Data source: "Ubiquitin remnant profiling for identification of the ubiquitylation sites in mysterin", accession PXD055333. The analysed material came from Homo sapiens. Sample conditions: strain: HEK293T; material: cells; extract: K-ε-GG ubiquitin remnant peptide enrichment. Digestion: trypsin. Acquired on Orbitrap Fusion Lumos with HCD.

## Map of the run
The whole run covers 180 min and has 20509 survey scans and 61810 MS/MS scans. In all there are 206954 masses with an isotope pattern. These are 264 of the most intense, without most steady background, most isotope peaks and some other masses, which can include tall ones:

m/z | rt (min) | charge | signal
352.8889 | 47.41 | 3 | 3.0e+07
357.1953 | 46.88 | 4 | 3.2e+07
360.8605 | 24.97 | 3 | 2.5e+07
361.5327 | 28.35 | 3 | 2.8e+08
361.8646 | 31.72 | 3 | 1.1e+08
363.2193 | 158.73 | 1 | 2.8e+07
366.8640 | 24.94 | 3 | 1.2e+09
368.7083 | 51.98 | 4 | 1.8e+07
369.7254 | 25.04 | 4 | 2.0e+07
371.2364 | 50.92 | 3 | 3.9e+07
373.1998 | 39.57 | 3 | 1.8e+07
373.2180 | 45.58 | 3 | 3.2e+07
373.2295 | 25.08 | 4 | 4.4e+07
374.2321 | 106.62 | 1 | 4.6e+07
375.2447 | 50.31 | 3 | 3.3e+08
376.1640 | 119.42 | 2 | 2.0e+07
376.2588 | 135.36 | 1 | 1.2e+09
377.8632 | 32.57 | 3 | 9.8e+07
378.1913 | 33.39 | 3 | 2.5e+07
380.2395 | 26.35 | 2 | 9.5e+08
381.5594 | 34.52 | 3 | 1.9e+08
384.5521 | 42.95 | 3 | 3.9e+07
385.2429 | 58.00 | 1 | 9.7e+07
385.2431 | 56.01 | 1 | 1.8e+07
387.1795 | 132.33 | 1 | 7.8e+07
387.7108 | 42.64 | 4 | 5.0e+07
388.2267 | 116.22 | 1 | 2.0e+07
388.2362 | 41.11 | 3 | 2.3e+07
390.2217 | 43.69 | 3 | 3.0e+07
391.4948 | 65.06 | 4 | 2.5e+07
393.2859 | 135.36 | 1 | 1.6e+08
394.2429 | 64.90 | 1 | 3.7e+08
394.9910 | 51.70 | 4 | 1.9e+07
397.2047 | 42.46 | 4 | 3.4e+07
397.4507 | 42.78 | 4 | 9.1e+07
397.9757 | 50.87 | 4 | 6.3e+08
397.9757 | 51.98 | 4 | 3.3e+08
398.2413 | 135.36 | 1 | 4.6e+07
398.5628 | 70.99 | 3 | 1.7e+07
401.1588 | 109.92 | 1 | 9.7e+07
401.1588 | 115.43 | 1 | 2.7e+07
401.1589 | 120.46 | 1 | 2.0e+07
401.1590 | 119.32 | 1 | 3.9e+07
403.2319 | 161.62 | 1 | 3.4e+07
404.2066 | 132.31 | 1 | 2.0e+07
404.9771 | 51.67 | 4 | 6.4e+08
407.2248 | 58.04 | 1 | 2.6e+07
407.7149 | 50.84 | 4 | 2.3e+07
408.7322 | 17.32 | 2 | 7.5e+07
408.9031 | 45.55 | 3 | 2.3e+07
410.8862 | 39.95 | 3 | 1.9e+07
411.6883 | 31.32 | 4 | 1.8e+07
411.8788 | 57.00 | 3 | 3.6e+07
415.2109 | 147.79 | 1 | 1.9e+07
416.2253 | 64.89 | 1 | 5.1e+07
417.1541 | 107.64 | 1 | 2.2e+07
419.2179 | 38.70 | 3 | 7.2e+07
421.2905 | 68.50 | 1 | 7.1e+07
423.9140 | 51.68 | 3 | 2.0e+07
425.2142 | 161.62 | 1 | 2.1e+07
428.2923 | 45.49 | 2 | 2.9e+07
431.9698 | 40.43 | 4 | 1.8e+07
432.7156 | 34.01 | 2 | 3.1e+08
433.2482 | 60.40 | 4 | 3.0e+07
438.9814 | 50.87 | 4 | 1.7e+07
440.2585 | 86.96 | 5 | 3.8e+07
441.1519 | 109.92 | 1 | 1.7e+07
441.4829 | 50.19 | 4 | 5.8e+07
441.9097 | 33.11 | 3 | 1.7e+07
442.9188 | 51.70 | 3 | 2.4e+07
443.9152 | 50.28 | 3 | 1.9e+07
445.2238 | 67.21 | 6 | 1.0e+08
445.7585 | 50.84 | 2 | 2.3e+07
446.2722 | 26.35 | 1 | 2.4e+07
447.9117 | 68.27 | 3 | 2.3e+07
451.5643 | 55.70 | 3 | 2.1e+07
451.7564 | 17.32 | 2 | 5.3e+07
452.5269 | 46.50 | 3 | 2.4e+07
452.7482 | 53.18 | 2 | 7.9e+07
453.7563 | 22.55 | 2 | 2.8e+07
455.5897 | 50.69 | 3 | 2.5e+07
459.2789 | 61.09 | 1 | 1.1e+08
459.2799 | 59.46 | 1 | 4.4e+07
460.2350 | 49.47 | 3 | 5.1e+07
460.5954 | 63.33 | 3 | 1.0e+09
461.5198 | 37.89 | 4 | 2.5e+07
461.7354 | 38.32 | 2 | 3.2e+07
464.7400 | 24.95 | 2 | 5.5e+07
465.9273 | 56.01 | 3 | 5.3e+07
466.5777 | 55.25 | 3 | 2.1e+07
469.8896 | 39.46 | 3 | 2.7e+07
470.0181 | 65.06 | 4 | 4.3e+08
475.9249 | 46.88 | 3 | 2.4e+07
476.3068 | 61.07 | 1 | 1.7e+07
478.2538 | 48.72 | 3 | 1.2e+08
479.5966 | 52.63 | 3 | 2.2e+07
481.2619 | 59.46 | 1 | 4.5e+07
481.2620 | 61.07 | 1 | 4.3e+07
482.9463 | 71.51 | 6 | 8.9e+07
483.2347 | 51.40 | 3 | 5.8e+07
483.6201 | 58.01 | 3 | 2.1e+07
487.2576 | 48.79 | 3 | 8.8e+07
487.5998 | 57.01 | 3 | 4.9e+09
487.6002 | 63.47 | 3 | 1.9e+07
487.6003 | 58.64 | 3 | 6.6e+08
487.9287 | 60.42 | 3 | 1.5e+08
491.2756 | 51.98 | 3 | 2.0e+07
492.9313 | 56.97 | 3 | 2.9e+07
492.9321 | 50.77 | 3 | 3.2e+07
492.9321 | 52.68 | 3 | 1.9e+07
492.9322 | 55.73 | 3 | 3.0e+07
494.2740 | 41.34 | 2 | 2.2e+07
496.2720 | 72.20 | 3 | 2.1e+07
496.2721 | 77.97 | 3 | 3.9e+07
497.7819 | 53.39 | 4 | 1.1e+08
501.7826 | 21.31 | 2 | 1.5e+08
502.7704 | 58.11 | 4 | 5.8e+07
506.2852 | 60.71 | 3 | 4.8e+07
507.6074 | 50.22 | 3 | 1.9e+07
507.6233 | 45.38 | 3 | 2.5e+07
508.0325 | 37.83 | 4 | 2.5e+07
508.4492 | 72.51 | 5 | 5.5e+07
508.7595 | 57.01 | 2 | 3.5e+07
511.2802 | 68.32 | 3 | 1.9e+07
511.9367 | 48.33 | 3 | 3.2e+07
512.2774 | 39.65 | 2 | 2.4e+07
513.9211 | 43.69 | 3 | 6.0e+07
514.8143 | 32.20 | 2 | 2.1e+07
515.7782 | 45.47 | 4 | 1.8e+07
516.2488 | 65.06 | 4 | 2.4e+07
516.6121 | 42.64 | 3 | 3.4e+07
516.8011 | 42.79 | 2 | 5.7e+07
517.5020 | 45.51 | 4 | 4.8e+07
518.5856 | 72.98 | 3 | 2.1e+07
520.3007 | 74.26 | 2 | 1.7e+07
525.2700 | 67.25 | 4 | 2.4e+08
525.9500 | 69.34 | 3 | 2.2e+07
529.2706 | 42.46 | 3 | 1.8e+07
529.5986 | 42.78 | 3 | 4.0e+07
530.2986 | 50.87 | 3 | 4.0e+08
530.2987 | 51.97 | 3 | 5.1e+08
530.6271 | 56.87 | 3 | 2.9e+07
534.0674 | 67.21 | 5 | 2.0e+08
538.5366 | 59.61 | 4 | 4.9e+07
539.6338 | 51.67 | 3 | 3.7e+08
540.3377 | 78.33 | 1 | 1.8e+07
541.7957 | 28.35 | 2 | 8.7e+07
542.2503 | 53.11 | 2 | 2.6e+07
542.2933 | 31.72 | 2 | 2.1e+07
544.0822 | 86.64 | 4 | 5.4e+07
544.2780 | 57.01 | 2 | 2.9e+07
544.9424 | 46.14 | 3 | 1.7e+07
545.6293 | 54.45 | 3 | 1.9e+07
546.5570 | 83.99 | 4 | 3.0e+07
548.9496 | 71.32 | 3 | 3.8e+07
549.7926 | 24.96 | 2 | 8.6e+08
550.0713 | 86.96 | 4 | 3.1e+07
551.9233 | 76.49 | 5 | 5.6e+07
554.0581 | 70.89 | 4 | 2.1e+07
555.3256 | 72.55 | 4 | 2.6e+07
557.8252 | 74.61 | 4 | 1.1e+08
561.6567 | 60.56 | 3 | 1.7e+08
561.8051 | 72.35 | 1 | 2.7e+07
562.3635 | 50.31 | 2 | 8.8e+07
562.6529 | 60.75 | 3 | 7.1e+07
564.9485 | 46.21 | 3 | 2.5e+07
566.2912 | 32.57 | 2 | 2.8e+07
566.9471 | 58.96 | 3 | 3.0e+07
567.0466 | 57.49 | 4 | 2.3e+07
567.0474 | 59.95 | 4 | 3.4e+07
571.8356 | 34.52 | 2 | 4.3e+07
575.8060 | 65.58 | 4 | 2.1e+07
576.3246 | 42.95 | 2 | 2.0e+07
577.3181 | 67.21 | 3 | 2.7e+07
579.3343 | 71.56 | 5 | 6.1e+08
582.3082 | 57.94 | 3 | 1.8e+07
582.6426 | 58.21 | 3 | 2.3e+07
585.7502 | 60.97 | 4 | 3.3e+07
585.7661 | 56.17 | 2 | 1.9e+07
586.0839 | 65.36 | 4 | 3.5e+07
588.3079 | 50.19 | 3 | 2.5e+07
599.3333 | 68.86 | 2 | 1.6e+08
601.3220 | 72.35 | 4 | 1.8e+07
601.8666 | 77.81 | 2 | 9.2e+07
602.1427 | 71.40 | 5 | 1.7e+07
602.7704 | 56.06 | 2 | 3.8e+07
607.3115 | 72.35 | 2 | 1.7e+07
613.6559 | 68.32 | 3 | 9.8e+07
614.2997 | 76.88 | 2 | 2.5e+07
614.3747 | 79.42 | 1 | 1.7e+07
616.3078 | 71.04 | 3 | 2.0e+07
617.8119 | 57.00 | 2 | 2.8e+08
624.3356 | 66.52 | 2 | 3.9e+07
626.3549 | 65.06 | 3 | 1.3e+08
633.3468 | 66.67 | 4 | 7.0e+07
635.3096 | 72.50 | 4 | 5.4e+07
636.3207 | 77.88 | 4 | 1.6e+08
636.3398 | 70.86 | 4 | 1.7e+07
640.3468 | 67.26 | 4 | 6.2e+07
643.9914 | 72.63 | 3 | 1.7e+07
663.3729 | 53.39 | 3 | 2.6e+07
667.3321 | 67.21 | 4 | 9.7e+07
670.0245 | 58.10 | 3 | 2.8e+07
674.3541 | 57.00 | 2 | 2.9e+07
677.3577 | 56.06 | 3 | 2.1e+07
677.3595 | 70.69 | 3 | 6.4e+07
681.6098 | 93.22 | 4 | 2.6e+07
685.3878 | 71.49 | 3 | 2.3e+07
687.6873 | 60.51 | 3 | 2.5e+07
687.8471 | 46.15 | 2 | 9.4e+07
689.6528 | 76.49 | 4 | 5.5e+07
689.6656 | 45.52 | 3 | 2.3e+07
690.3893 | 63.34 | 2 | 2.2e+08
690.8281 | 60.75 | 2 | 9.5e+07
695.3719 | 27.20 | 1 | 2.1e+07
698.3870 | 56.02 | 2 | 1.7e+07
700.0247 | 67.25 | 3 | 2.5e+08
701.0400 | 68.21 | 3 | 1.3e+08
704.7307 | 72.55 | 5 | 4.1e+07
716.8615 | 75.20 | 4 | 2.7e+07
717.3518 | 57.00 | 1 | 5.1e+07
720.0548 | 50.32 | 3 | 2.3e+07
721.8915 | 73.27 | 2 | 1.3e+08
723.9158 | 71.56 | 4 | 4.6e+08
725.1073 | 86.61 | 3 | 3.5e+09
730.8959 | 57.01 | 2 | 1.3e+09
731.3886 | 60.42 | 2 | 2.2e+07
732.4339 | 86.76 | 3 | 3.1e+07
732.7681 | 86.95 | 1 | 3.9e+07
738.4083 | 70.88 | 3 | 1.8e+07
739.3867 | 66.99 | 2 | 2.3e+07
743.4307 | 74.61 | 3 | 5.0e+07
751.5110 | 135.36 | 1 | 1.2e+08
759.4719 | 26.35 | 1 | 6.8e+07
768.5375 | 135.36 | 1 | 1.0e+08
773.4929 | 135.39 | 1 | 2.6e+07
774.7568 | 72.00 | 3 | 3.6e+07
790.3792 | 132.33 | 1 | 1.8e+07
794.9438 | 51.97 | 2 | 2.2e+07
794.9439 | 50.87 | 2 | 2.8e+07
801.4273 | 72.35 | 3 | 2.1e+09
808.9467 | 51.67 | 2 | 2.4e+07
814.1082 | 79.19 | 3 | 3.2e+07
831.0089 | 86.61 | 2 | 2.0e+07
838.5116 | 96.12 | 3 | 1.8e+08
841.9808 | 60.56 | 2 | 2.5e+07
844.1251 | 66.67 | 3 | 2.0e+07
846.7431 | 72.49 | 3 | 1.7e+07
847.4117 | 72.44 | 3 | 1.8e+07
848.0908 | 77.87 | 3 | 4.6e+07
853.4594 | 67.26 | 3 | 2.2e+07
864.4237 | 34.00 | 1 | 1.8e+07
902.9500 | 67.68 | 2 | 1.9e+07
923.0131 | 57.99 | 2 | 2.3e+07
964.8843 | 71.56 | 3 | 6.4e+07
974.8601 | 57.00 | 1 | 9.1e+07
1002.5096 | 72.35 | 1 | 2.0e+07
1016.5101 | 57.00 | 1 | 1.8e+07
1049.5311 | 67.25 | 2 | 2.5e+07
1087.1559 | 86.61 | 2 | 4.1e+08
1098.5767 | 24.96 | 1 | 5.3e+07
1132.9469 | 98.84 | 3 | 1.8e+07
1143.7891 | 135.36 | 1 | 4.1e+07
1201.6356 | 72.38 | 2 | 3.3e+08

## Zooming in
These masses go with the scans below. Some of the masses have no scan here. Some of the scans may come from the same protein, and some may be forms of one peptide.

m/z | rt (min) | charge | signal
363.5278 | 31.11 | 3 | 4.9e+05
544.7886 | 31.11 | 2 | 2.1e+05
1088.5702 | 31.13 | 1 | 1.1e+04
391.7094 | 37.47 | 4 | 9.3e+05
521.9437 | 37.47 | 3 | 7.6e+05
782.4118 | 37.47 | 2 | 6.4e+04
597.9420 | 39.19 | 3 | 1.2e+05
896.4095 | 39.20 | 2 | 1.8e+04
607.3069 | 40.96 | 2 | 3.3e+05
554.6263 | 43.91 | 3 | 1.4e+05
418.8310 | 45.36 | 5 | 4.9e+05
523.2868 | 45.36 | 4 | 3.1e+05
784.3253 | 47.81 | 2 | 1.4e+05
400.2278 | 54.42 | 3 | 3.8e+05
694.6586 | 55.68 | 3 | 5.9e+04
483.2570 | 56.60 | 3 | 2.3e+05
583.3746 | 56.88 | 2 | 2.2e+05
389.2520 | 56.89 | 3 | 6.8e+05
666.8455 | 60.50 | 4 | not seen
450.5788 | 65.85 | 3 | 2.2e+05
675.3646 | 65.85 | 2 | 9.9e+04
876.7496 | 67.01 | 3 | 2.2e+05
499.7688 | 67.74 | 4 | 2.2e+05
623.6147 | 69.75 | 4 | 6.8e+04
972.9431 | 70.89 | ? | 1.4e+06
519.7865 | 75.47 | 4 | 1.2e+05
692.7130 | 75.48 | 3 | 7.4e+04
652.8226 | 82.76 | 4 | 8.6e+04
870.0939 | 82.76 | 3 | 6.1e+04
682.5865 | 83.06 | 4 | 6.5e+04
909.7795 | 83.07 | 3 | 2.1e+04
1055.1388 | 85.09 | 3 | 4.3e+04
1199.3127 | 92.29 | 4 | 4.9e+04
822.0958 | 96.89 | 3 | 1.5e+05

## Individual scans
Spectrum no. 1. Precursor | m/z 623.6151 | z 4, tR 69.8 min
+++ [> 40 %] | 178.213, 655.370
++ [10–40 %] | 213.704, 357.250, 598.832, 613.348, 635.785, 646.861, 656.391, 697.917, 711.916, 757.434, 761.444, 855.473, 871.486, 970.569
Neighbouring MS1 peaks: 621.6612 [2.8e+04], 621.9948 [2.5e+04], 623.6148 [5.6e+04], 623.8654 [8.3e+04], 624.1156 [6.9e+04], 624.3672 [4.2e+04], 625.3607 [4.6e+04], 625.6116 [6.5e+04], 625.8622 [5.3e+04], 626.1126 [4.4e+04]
First choice: RLQSQK(gg)GVQGIIVVNTEGIPIK - high
Assigned peaks:
655.370: b11(2+)
357.250: y3
711.916: b12(2+)
871.486: y8
646.861: b11-NH3(2+)
757.434: y7
656.391: y6
761.444: b13(2+)
613.348: b5
970.569: y9
598.832: b10(2+)
855.473: b6

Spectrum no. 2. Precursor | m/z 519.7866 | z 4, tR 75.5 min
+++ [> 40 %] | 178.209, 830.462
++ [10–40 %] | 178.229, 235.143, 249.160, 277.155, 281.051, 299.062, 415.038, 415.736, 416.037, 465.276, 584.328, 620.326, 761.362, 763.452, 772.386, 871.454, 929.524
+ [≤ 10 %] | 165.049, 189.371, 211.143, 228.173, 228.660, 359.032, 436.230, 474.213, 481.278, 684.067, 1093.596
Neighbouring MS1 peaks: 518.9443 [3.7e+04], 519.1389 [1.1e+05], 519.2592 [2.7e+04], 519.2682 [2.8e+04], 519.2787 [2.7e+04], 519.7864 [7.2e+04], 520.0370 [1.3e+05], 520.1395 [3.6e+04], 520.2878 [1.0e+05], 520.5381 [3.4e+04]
First choice: MK(gg)PLMGVIYVPLTDKEK - high
Assigned peaks:
830.462: y7
415.736: y7(2+)
277.155: internal-IY
249.160: internal-IY-CO
772.386: b6
929.524: y8
871.454: b7
620.326: y5
584.328: b4
436.230: b7(2+)
211.143: internal-PL

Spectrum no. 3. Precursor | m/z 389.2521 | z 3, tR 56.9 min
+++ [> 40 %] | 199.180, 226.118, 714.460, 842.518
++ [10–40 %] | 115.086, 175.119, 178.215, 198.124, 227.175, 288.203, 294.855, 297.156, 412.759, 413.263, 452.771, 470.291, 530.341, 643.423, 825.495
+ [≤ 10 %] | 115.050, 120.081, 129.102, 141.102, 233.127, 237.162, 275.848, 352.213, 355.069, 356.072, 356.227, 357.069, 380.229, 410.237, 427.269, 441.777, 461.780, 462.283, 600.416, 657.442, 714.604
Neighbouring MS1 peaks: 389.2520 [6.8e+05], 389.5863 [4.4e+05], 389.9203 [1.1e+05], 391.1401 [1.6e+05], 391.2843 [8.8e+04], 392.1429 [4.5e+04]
First choice: LIPQALK(gg)IR - very high
Assigned peaks:
714.460: y5
199.180: a2
842.518: y6
226.118: internal-PQ
643.423: y4
530.341: y3
288.203: y2
297.156: internal-PQA
470.291: y7(2+)
825.495: y6-NH3
175.119: y1
198.124: internal-PQ-CO
227.175: b2
427.269: internal-ALK(gg)
410.237: internal-IPQA
356.227: internal-LK(gg)
462.283: y7-NH3(2+) isotope
461.780: y7-NH3(2+)

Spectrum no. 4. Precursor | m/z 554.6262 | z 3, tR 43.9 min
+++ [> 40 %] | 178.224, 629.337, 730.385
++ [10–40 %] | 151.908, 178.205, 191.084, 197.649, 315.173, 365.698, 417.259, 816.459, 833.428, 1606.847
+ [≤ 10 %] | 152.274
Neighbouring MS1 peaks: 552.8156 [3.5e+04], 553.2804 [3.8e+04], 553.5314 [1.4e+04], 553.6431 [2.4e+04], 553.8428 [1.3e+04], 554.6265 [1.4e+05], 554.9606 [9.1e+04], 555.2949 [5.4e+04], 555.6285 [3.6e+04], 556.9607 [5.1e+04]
First choice: MSLK(gg)GTTVTPDK(gg)R - very low
Assigned peaks:
629.337: y4
730.385: y5
315.173: y4(2+)
417.259: y2
365.698: y5(2+)
833.428: b7
191.084: a2

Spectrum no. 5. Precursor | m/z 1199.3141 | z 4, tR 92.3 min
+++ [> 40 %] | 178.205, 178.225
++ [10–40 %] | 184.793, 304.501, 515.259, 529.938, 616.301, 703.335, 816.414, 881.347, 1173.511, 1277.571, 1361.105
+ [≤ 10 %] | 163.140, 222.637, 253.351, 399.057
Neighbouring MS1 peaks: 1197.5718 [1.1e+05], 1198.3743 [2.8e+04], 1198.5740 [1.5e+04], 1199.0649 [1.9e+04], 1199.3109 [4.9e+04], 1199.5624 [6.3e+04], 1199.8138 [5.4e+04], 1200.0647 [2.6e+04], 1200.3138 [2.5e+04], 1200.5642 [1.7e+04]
First choice: EWGNKPSDC(cam)VPYK(gg)DEELYDLPAPC(cam)TPLSLSC(cam)LQLSTPENR with an M+1 precursor - low; alternatively EWGNK(gg)PSDC(cam)VPYKDEELYDLPAPC(cam)TPLSLSC(cam)LQLSTPENR with an M+1 precursor - very low
Assigned peaks for the leading candidate:
515.259: y4
703.335: y6
1361.105: b22(2+)
1173.511: b10
816.414: y7
616.301: y5

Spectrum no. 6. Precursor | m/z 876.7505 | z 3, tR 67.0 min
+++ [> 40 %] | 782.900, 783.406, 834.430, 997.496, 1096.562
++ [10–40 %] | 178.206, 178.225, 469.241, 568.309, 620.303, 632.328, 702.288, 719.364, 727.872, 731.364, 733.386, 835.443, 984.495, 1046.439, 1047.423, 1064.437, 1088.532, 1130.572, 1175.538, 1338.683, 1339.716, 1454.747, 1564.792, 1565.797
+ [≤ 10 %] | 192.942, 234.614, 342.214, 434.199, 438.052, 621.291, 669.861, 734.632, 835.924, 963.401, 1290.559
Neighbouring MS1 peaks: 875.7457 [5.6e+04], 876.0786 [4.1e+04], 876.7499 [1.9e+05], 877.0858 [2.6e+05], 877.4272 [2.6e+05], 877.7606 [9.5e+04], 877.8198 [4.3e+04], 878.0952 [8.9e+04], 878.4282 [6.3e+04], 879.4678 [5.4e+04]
First choice: TPC(cam)NAGTFSQPEK(gg)VYTLSVSGDR - high
Assigned peaks:
997.496: y9
1096.562: y10
783.406: y13(2+) isotope
782.900: y13(2+)
834.430: y8
568.309: internal-PEK(gg)V
1565.797: y13 isotope
1564.792: y13
620.303: y6
733.386: y7
1064.437: b10
469.241: internal-PEK(gg)
1338.683: y11
1047.423: b10-NH3
1046.439: b10-H2O
702.288: b7
434.199: y4
669.861: y11(2+)
342.214: internal-K(gg)V

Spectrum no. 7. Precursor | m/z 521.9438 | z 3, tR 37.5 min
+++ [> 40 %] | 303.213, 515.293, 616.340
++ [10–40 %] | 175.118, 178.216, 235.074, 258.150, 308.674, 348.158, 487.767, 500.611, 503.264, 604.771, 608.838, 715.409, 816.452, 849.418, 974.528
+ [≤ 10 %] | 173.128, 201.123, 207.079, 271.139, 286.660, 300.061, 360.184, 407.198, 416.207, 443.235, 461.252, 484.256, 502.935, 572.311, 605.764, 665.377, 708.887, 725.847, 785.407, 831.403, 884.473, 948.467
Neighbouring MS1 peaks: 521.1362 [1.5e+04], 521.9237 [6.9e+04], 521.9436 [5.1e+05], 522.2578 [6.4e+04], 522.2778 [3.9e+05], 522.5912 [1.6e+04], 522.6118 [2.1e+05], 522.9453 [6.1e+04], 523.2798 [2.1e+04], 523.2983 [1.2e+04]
First choice: M(ox)SLK(gg)GTTVTPDKR - very high
Assigned peaks:
515.293: y4
303.213: y2
616.340: y5
258.150: y4(2+)
308.674: y5(2+)
715.409: y6
487.767: y9(2+)
500.611: prec-CH4SO(3+)
608.838: y10(2+)
849.418: b7
816.452: y7
974.528: y9
175.118: y1
348.158: b3
235.074: b2
665.377: y11(2+)
831.403: b7-H2O
416.207: b7-H2O(2+)
207.079: a2
173.128: internal-SL-CO
201.123: internal-SL
708.887: y12(2+)
948.467: b8

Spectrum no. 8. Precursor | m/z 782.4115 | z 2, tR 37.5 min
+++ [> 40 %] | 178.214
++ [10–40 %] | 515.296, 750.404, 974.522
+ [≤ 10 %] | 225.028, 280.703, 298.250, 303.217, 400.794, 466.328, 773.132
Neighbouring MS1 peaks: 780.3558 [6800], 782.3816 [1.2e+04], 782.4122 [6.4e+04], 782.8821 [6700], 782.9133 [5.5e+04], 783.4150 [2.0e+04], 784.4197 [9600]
Same neutral mass as scan 7, at another charge and at about the same time. Shared peaks include that scan's y2, y4 and y9.
First choice: M(ox)SLK(gg)GTTVTPDKR - high
Assigned peaks:
974.522: y9
515.296: y4
303.217: y2

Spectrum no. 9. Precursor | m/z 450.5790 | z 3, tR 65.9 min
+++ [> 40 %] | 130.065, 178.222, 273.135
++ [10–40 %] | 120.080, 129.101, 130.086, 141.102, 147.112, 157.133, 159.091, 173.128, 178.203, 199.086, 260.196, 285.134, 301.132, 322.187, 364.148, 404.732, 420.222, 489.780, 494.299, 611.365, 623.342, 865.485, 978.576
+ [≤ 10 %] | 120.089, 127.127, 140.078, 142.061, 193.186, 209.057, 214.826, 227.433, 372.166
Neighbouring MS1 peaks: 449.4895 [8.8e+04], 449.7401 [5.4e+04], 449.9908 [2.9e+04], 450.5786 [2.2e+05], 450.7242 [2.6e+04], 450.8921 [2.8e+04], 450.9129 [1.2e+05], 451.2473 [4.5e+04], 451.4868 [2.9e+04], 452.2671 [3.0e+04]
First choice: NWALK(gg)ESFIK - very high
Assigned peaks:
273.135: a2
623.342: y5
147.112: y1
159.091: immonium W
494.299: y4
130.086: y1-NH3
865.485: y6
129.101: y1-H2O
260.196: y2
489.780: y7(2+)
120.080: immonium F
301.132: b2
978.576: y7
364.148: internal-ESF
372.166: b3

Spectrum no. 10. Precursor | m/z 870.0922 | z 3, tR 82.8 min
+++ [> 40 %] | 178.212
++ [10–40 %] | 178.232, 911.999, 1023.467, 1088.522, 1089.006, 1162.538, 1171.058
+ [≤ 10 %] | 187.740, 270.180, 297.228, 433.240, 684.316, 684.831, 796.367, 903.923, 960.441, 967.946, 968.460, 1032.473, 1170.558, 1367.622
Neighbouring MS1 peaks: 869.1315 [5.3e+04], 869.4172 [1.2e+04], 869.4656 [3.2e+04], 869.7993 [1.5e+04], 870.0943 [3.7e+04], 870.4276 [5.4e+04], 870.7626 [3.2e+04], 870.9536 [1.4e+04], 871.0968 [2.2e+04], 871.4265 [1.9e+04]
First choice: GLVYIQQTDDSLIHFC(cam)WK(gg)DR - high
Assigned peaks:
1023.467: y15-NH3(2+)
1088.522: y16(2+)
1162.538: y7
270.180: b3
967.946: y14(2+)
903.923: y13(2+)
433.240: b4

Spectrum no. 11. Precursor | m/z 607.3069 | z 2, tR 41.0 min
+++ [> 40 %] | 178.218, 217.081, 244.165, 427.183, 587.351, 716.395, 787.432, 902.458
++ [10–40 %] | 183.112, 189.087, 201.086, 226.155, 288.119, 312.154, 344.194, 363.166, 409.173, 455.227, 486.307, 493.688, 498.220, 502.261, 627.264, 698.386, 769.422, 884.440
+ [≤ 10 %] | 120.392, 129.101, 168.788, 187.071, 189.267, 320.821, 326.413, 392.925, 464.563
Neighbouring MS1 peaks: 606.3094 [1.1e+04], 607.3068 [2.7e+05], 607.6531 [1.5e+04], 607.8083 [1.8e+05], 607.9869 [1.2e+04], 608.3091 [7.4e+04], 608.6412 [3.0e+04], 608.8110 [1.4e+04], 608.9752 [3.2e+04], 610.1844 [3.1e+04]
First choice: (pyro)-QVTDAETK(gg)PK - very high
Assigned peaks:
716.395: y5
244.165: y2
787.432: y6
587.351: y4
427.183: b4
902.458: y7
217.081: internal-TD
486.307: y3
312.154: b3
498.220: b5
183.112: a2
698.386: y5-H2O
288.119: internal-TDA
409.173: b4-H2O
226.155: y2-H2O
769.422: y6-H2O
502.261: y8(2+)
627.264: b6
344.194: internal-TK(gg)
201.086: internal-AE
884.440: y7-H2O
189.087: internal-TD-CO
187.071: internal-DA
129.101: y1-H2O

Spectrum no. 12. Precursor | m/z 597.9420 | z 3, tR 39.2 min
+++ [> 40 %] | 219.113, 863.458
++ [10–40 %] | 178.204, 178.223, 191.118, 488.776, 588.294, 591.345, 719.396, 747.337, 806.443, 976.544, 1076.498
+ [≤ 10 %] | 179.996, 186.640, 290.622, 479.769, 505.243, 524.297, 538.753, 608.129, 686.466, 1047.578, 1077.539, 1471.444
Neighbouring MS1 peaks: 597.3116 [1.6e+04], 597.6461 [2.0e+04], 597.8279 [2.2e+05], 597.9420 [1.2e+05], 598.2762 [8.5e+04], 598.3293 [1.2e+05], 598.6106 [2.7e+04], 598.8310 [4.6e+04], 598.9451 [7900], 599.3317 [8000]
First choice: GSEEDVVSK(gg)NQGDSAR - high
Assigned peaks:
588.294: y10(2+)
747.337: y7
1076.498: y9
505.243: y5
538.753: y9(2+)

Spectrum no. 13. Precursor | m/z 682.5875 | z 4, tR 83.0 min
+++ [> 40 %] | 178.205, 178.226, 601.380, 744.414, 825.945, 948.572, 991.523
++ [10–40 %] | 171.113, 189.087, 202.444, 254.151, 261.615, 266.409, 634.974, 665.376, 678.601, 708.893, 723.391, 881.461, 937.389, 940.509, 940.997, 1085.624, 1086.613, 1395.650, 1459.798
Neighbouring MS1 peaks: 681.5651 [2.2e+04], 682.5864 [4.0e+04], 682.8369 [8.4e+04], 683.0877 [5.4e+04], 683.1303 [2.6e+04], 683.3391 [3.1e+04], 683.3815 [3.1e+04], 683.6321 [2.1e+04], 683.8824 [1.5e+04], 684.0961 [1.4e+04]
First choice: STMDNPTTTQYASLMHSFILK(gg)AR - high
Assigned peaks:
825.945: y13(2+)
744.414: y12(2+)
948.572: y7
601.380: y4
940.509: y15(2+)
1085.624: y8
708.893: y11(2+)
881.461: y14-NH3(2+)
189.087: b2
665.376: y10(2+)

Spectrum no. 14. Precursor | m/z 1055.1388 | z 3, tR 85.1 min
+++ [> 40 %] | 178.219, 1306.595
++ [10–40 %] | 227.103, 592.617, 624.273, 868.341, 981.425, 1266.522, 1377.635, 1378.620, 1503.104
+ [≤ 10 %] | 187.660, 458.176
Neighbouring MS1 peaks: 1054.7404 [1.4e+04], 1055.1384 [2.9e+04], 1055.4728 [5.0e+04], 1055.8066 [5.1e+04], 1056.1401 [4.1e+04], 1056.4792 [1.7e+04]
First choice: DGATMK(gg)TFC(cam)GTPEYLAPEVLEDNDYGR - low
Assigned peaks:
1306.595: y11
981.425: y8
1377.635: y12
227.103: internal-PE
624.273: y5
868.341: y7
1266.522: b11-H2O

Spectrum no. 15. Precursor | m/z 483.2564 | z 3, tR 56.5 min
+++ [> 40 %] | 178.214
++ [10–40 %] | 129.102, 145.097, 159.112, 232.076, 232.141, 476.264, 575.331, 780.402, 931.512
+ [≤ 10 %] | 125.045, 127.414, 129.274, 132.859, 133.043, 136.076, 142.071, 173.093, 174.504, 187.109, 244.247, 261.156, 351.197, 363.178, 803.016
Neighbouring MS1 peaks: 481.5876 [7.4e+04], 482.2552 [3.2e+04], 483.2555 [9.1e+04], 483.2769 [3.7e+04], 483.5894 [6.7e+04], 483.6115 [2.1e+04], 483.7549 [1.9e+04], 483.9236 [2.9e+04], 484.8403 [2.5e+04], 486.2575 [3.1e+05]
First choice: TAC(cam)AINK(gg)VLMGR - very high
Assigned peaks:
476.264: y4
145.097: a2
575.331: y5
931.512: y7
232.141: y2
363.178: y3
173.093: b2
133.043: immonium C(cam)

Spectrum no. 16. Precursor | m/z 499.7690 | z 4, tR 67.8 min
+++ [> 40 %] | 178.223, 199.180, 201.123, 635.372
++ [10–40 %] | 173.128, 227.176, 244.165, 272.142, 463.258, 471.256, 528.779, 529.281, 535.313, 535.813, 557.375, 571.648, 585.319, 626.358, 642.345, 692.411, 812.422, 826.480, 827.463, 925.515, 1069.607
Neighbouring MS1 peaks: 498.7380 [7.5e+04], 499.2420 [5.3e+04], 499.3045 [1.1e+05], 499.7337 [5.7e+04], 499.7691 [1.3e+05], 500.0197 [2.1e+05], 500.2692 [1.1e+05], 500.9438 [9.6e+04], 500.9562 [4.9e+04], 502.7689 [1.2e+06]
First choice: DLK(gg)LENLMLDKDGHIK - moderate; alternatively DIK(gg)LENLMLDKDGHIK - very low
Assigned peaks for the leading candidate:
201.123: a2
642.345: y11(2+)
812.422: y7
529.281: y9(2+) isotope
585.319: y10(2+)
471.256: b3
925.515: y8
528.779: y9(2+)
463.258: y8(2+)

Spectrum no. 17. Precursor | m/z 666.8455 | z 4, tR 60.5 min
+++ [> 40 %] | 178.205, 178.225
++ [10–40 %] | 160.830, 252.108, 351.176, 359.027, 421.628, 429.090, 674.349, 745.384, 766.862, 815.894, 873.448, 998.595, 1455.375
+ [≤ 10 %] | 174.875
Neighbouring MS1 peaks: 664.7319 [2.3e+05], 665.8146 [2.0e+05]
First choice: NHVGK(gg)PLLKMDLNSEQAEQLER with an M+1 precursor - very low; alternatively NHVGKPLLK(gg)MDLNSEQAEQLER with an M+1 precursor - very low
Assigned peaks for the leading candidate:
745.384: y6
873.448: y7
252.108: b2
674.349: y5
351.176: b3

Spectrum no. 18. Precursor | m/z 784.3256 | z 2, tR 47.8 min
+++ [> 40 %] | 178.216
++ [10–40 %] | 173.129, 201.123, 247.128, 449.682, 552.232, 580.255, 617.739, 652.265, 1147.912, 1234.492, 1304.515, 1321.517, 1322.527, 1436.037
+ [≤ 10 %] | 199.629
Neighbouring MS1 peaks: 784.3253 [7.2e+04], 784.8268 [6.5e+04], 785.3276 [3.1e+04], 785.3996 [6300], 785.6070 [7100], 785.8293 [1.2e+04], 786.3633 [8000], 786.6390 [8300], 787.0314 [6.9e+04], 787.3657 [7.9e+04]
First choice: DKK(gg)DEEEDMSLD - low; alternatively DK(gg)KDEEEDMSLD - low
Assigned peaks for the leading candidate:
1234.492: b9
552.232: b8(2+)
652.265: b10-H2O(2+)
1322.527: b10 isotope
1321.517: b10
1304.515: b10-NH3
247.128: y2
617.739: b9(2+)

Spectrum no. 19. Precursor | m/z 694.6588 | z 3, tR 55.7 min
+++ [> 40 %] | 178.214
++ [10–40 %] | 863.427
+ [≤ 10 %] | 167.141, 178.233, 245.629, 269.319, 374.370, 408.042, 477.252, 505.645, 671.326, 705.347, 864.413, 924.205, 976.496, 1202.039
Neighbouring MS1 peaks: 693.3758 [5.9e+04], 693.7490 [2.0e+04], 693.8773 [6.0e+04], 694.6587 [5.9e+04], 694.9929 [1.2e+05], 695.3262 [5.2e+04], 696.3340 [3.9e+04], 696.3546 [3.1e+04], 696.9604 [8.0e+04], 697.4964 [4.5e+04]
First choice: EAMNSIC(cam)QTALSADGK(gg)GSK - low; alternatively EAMNSIC(cam)QTALSADGKGSK(gg) - very low
Assigned peaks for the leading candidate:
863.427: y8
976.496: y9
705.347: y6

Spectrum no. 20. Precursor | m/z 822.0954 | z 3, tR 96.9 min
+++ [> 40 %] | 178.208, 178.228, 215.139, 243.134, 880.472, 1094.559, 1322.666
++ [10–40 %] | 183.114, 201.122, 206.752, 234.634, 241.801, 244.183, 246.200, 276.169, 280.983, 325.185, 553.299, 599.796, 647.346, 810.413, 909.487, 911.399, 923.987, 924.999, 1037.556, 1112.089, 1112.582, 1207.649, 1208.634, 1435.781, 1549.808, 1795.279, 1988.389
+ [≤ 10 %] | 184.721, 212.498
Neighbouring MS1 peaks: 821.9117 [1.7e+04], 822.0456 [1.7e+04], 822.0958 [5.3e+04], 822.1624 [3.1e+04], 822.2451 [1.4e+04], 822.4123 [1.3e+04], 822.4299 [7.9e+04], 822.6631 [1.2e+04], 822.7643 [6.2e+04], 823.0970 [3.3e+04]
First choice: LEFDLSPLNLDIGQVYK(gg)ETR - very high
Assigned peaks:
1094.559: y8
243.134: b2
880.472: y14(2+)
215.139: a2
1322.666: y10
1207.649: y9
810.413: y5
923.987: y15(2+)
909.487: y6
553.299: internal-PLNLD
1549.808: y12
1435.781: y11
325.185: internal-PLN
647.346: y4
1037.556: y7
276.169: y2
201.122: internal-LS
183.114: internal-LS-H2O

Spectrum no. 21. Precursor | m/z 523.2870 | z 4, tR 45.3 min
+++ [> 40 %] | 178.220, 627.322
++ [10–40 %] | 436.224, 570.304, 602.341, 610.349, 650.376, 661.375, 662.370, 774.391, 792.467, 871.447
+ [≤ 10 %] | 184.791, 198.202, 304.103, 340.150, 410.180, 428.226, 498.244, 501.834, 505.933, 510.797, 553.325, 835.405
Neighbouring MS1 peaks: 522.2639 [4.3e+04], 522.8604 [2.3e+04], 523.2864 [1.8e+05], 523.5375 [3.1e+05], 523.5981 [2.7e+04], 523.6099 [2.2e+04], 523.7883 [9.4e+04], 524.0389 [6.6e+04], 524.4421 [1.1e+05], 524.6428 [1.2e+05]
First choice: KAHLGTALK(gg)ANPFGGASHAK - high; alternatively K(gg)AHLGTALKANPFGGASHAK - very low
Assigned peaks for the leading candidate:
627.322: y7
436.224: y9(2+)
871.447: y9
774.391: y8
570.304: y6
610.349: b11(2+)
662.370: b7-NH3
792.467: b8
661.375: b7-H2O
428.226: internal-K(gg)AN
553.325: b10(2+)

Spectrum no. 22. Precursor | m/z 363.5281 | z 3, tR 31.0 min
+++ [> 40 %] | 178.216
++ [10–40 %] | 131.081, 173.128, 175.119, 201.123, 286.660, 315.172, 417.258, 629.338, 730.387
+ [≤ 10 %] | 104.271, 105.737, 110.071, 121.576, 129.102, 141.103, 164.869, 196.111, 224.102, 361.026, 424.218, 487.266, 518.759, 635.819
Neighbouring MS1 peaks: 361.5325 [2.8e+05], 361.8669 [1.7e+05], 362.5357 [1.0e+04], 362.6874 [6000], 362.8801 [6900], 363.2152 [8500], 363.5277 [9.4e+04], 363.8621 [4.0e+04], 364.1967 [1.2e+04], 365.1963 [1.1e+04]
First choice: GTTVTPDK(gg)R - very high
Assigned peaks:
629.338: y4
417.258: y2
315.172: y4(2+)
175.119: y1
730.387: y5
131.081: a2

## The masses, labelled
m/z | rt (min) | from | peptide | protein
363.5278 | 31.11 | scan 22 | GTTVTPDK(gg)R | ADRM1
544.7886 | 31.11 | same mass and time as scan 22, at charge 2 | GTTVTPDK(gg)R | ADRM1
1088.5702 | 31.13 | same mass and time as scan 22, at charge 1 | GTTVTPDK(gg)R | ADRM1
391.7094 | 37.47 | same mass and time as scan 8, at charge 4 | M(ox)SLK(gg)GTTVTPDKR | ADRM1
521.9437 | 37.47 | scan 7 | M(ox)SLK(gg)GTTVTPDKR | ADRM1
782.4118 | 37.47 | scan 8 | M(ox)SLK(gg)GTTVTPDKR | ADRM1
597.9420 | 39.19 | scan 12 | GSEEDVVSK(gg)NQGDSAR | OBI1
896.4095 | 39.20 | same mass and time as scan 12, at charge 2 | GSEEDVVSK(gg)NQGDSAR | OBI1
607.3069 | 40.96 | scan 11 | (pyro)-QVTDAETK(gg)PK | BUB3
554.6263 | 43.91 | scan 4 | MSLK(gg)GTTVTPDK(gg)R (only a guess) | ADRM1, if the peptide is right
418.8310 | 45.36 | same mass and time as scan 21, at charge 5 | KAHLGTALK(gg)ANPFGGASHAK (site uncertain) | RPS23
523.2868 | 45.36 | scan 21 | KAHLGTALK(gg)ANPFGGASHAK (site uncertain) | RPS23
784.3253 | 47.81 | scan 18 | DKK(gg)DEEEDMSLD (site uncertain) | ADRM1
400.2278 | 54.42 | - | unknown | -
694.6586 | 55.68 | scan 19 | EAMNSIC(cam)QTALSADGK(gg)GSK (uncertain) | OBI1, if the peptide is right
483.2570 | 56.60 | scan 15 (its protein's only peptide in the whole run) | TAC(cam)AINK(gg)VLMGR | FAM98B (or a close relative) (rests on one peptide)
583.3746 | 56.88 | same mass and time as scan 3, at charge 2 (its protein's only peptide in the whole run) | LIPQALK(gg)IR | OMA1 (rests on one peptide)
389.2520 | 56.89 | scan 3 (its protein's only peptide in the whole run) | LIPQALK(gg)IR | OMA1 (rests on one peptide)
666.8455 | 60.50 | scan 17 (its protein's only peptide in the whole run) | NHVGK(gg)PLLKMDLNSEQAEQLER with an M+1 precursor (only a guess) | FAM98B, if the peptide is right (rests on one peptide)
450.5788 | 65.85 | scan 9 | NWALK(gg)ESFIK | AASDHPPT
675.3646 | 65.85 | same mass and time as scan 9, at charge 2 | NWALK(gg)ESFIK | AASDHPPT
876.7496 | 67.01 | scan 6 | TPC(cam)NAGTFSQPEK(gg)VYTLSVSGDR | BUB3
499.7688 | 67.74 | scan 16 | DLK(gg)LENLMLDKDGHIK (I or L uncertain) | AKT1 (or a close relative)
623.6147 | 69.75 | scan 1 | RLQSQK(gg)GVQGIIVVNTEGIPIK | DYNLRB1
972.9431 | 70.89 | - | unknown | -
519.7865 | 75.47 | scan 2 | MK(gg)PLMGVIYVPLTDKEK | PCMT1
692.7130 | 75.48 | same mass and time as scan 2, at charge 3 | MK(gg)PLMGVIYVPLTDKEK | PCMT1
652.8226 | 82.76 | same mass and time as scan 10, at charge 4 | GLVYIQQTDDSLIHFC(cam)WK(gg)DR | ADRM1
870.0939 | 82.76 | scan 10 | GLVYIQQTDDSLIHFC(cam)WK(gg)DR | ADRM1
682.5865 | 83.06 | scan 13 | STMDNPTTTQYASLMHSFILK(gg)AR | DYNLRB1
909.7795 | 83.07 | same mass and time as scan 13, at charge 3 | STMDNPTTTQYASLMHSFILK(gg)AR | DYNLRB1
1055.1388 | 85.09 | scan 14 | DGATMK(gg)TFC(cam)GTPEYLAPEVLEDNDYGR (uncertain) | AKT1 (or a close relative), if the peptide is right
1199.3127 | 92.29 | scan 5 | EWGNKPSDC(cam)VPYK(gg)DEELYDLPAPC(cam)TPLSLSC(cam)LQLSTPENR with an M+1 precursor (uncertain) | OBI1, if the peptide is right
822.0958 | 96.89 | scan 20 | LEFDLSPLNLDIGQVYK(gg)ETR | AASDHPPT

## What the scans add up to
- Scans 1 and 13: 2 peptides of Dynein light chain roadblock-type 1 (DYNLRB1, Q9NP97). These scans cover residues 10-54 of its 96 residues.
- Scans 6 and 11: 2 peptides of Mitotic checkpoint protein BUB3 (BUB3, O43684). These scans cover residues 127-149 and 315-324 of its 328 residues.
- Scans 7, 8, 10, 18 and 22: 4 peptides of Proteasomal ubiquitin receptor ADRM1 (ADRM1, Q16186). These scans cover residues 31-43, 45-64 and 396-407 of its 407 residues. Scan 4 may belong here too.
- Scans 9 and 20: 2 peptides of L-aminoadipate-semialdehyde dehydrogenase-phosphopantetheinyl transferase (AASDHPPT, Q9NRN7). These scans cover residues 176-185 and 198-217 of its 309 residues.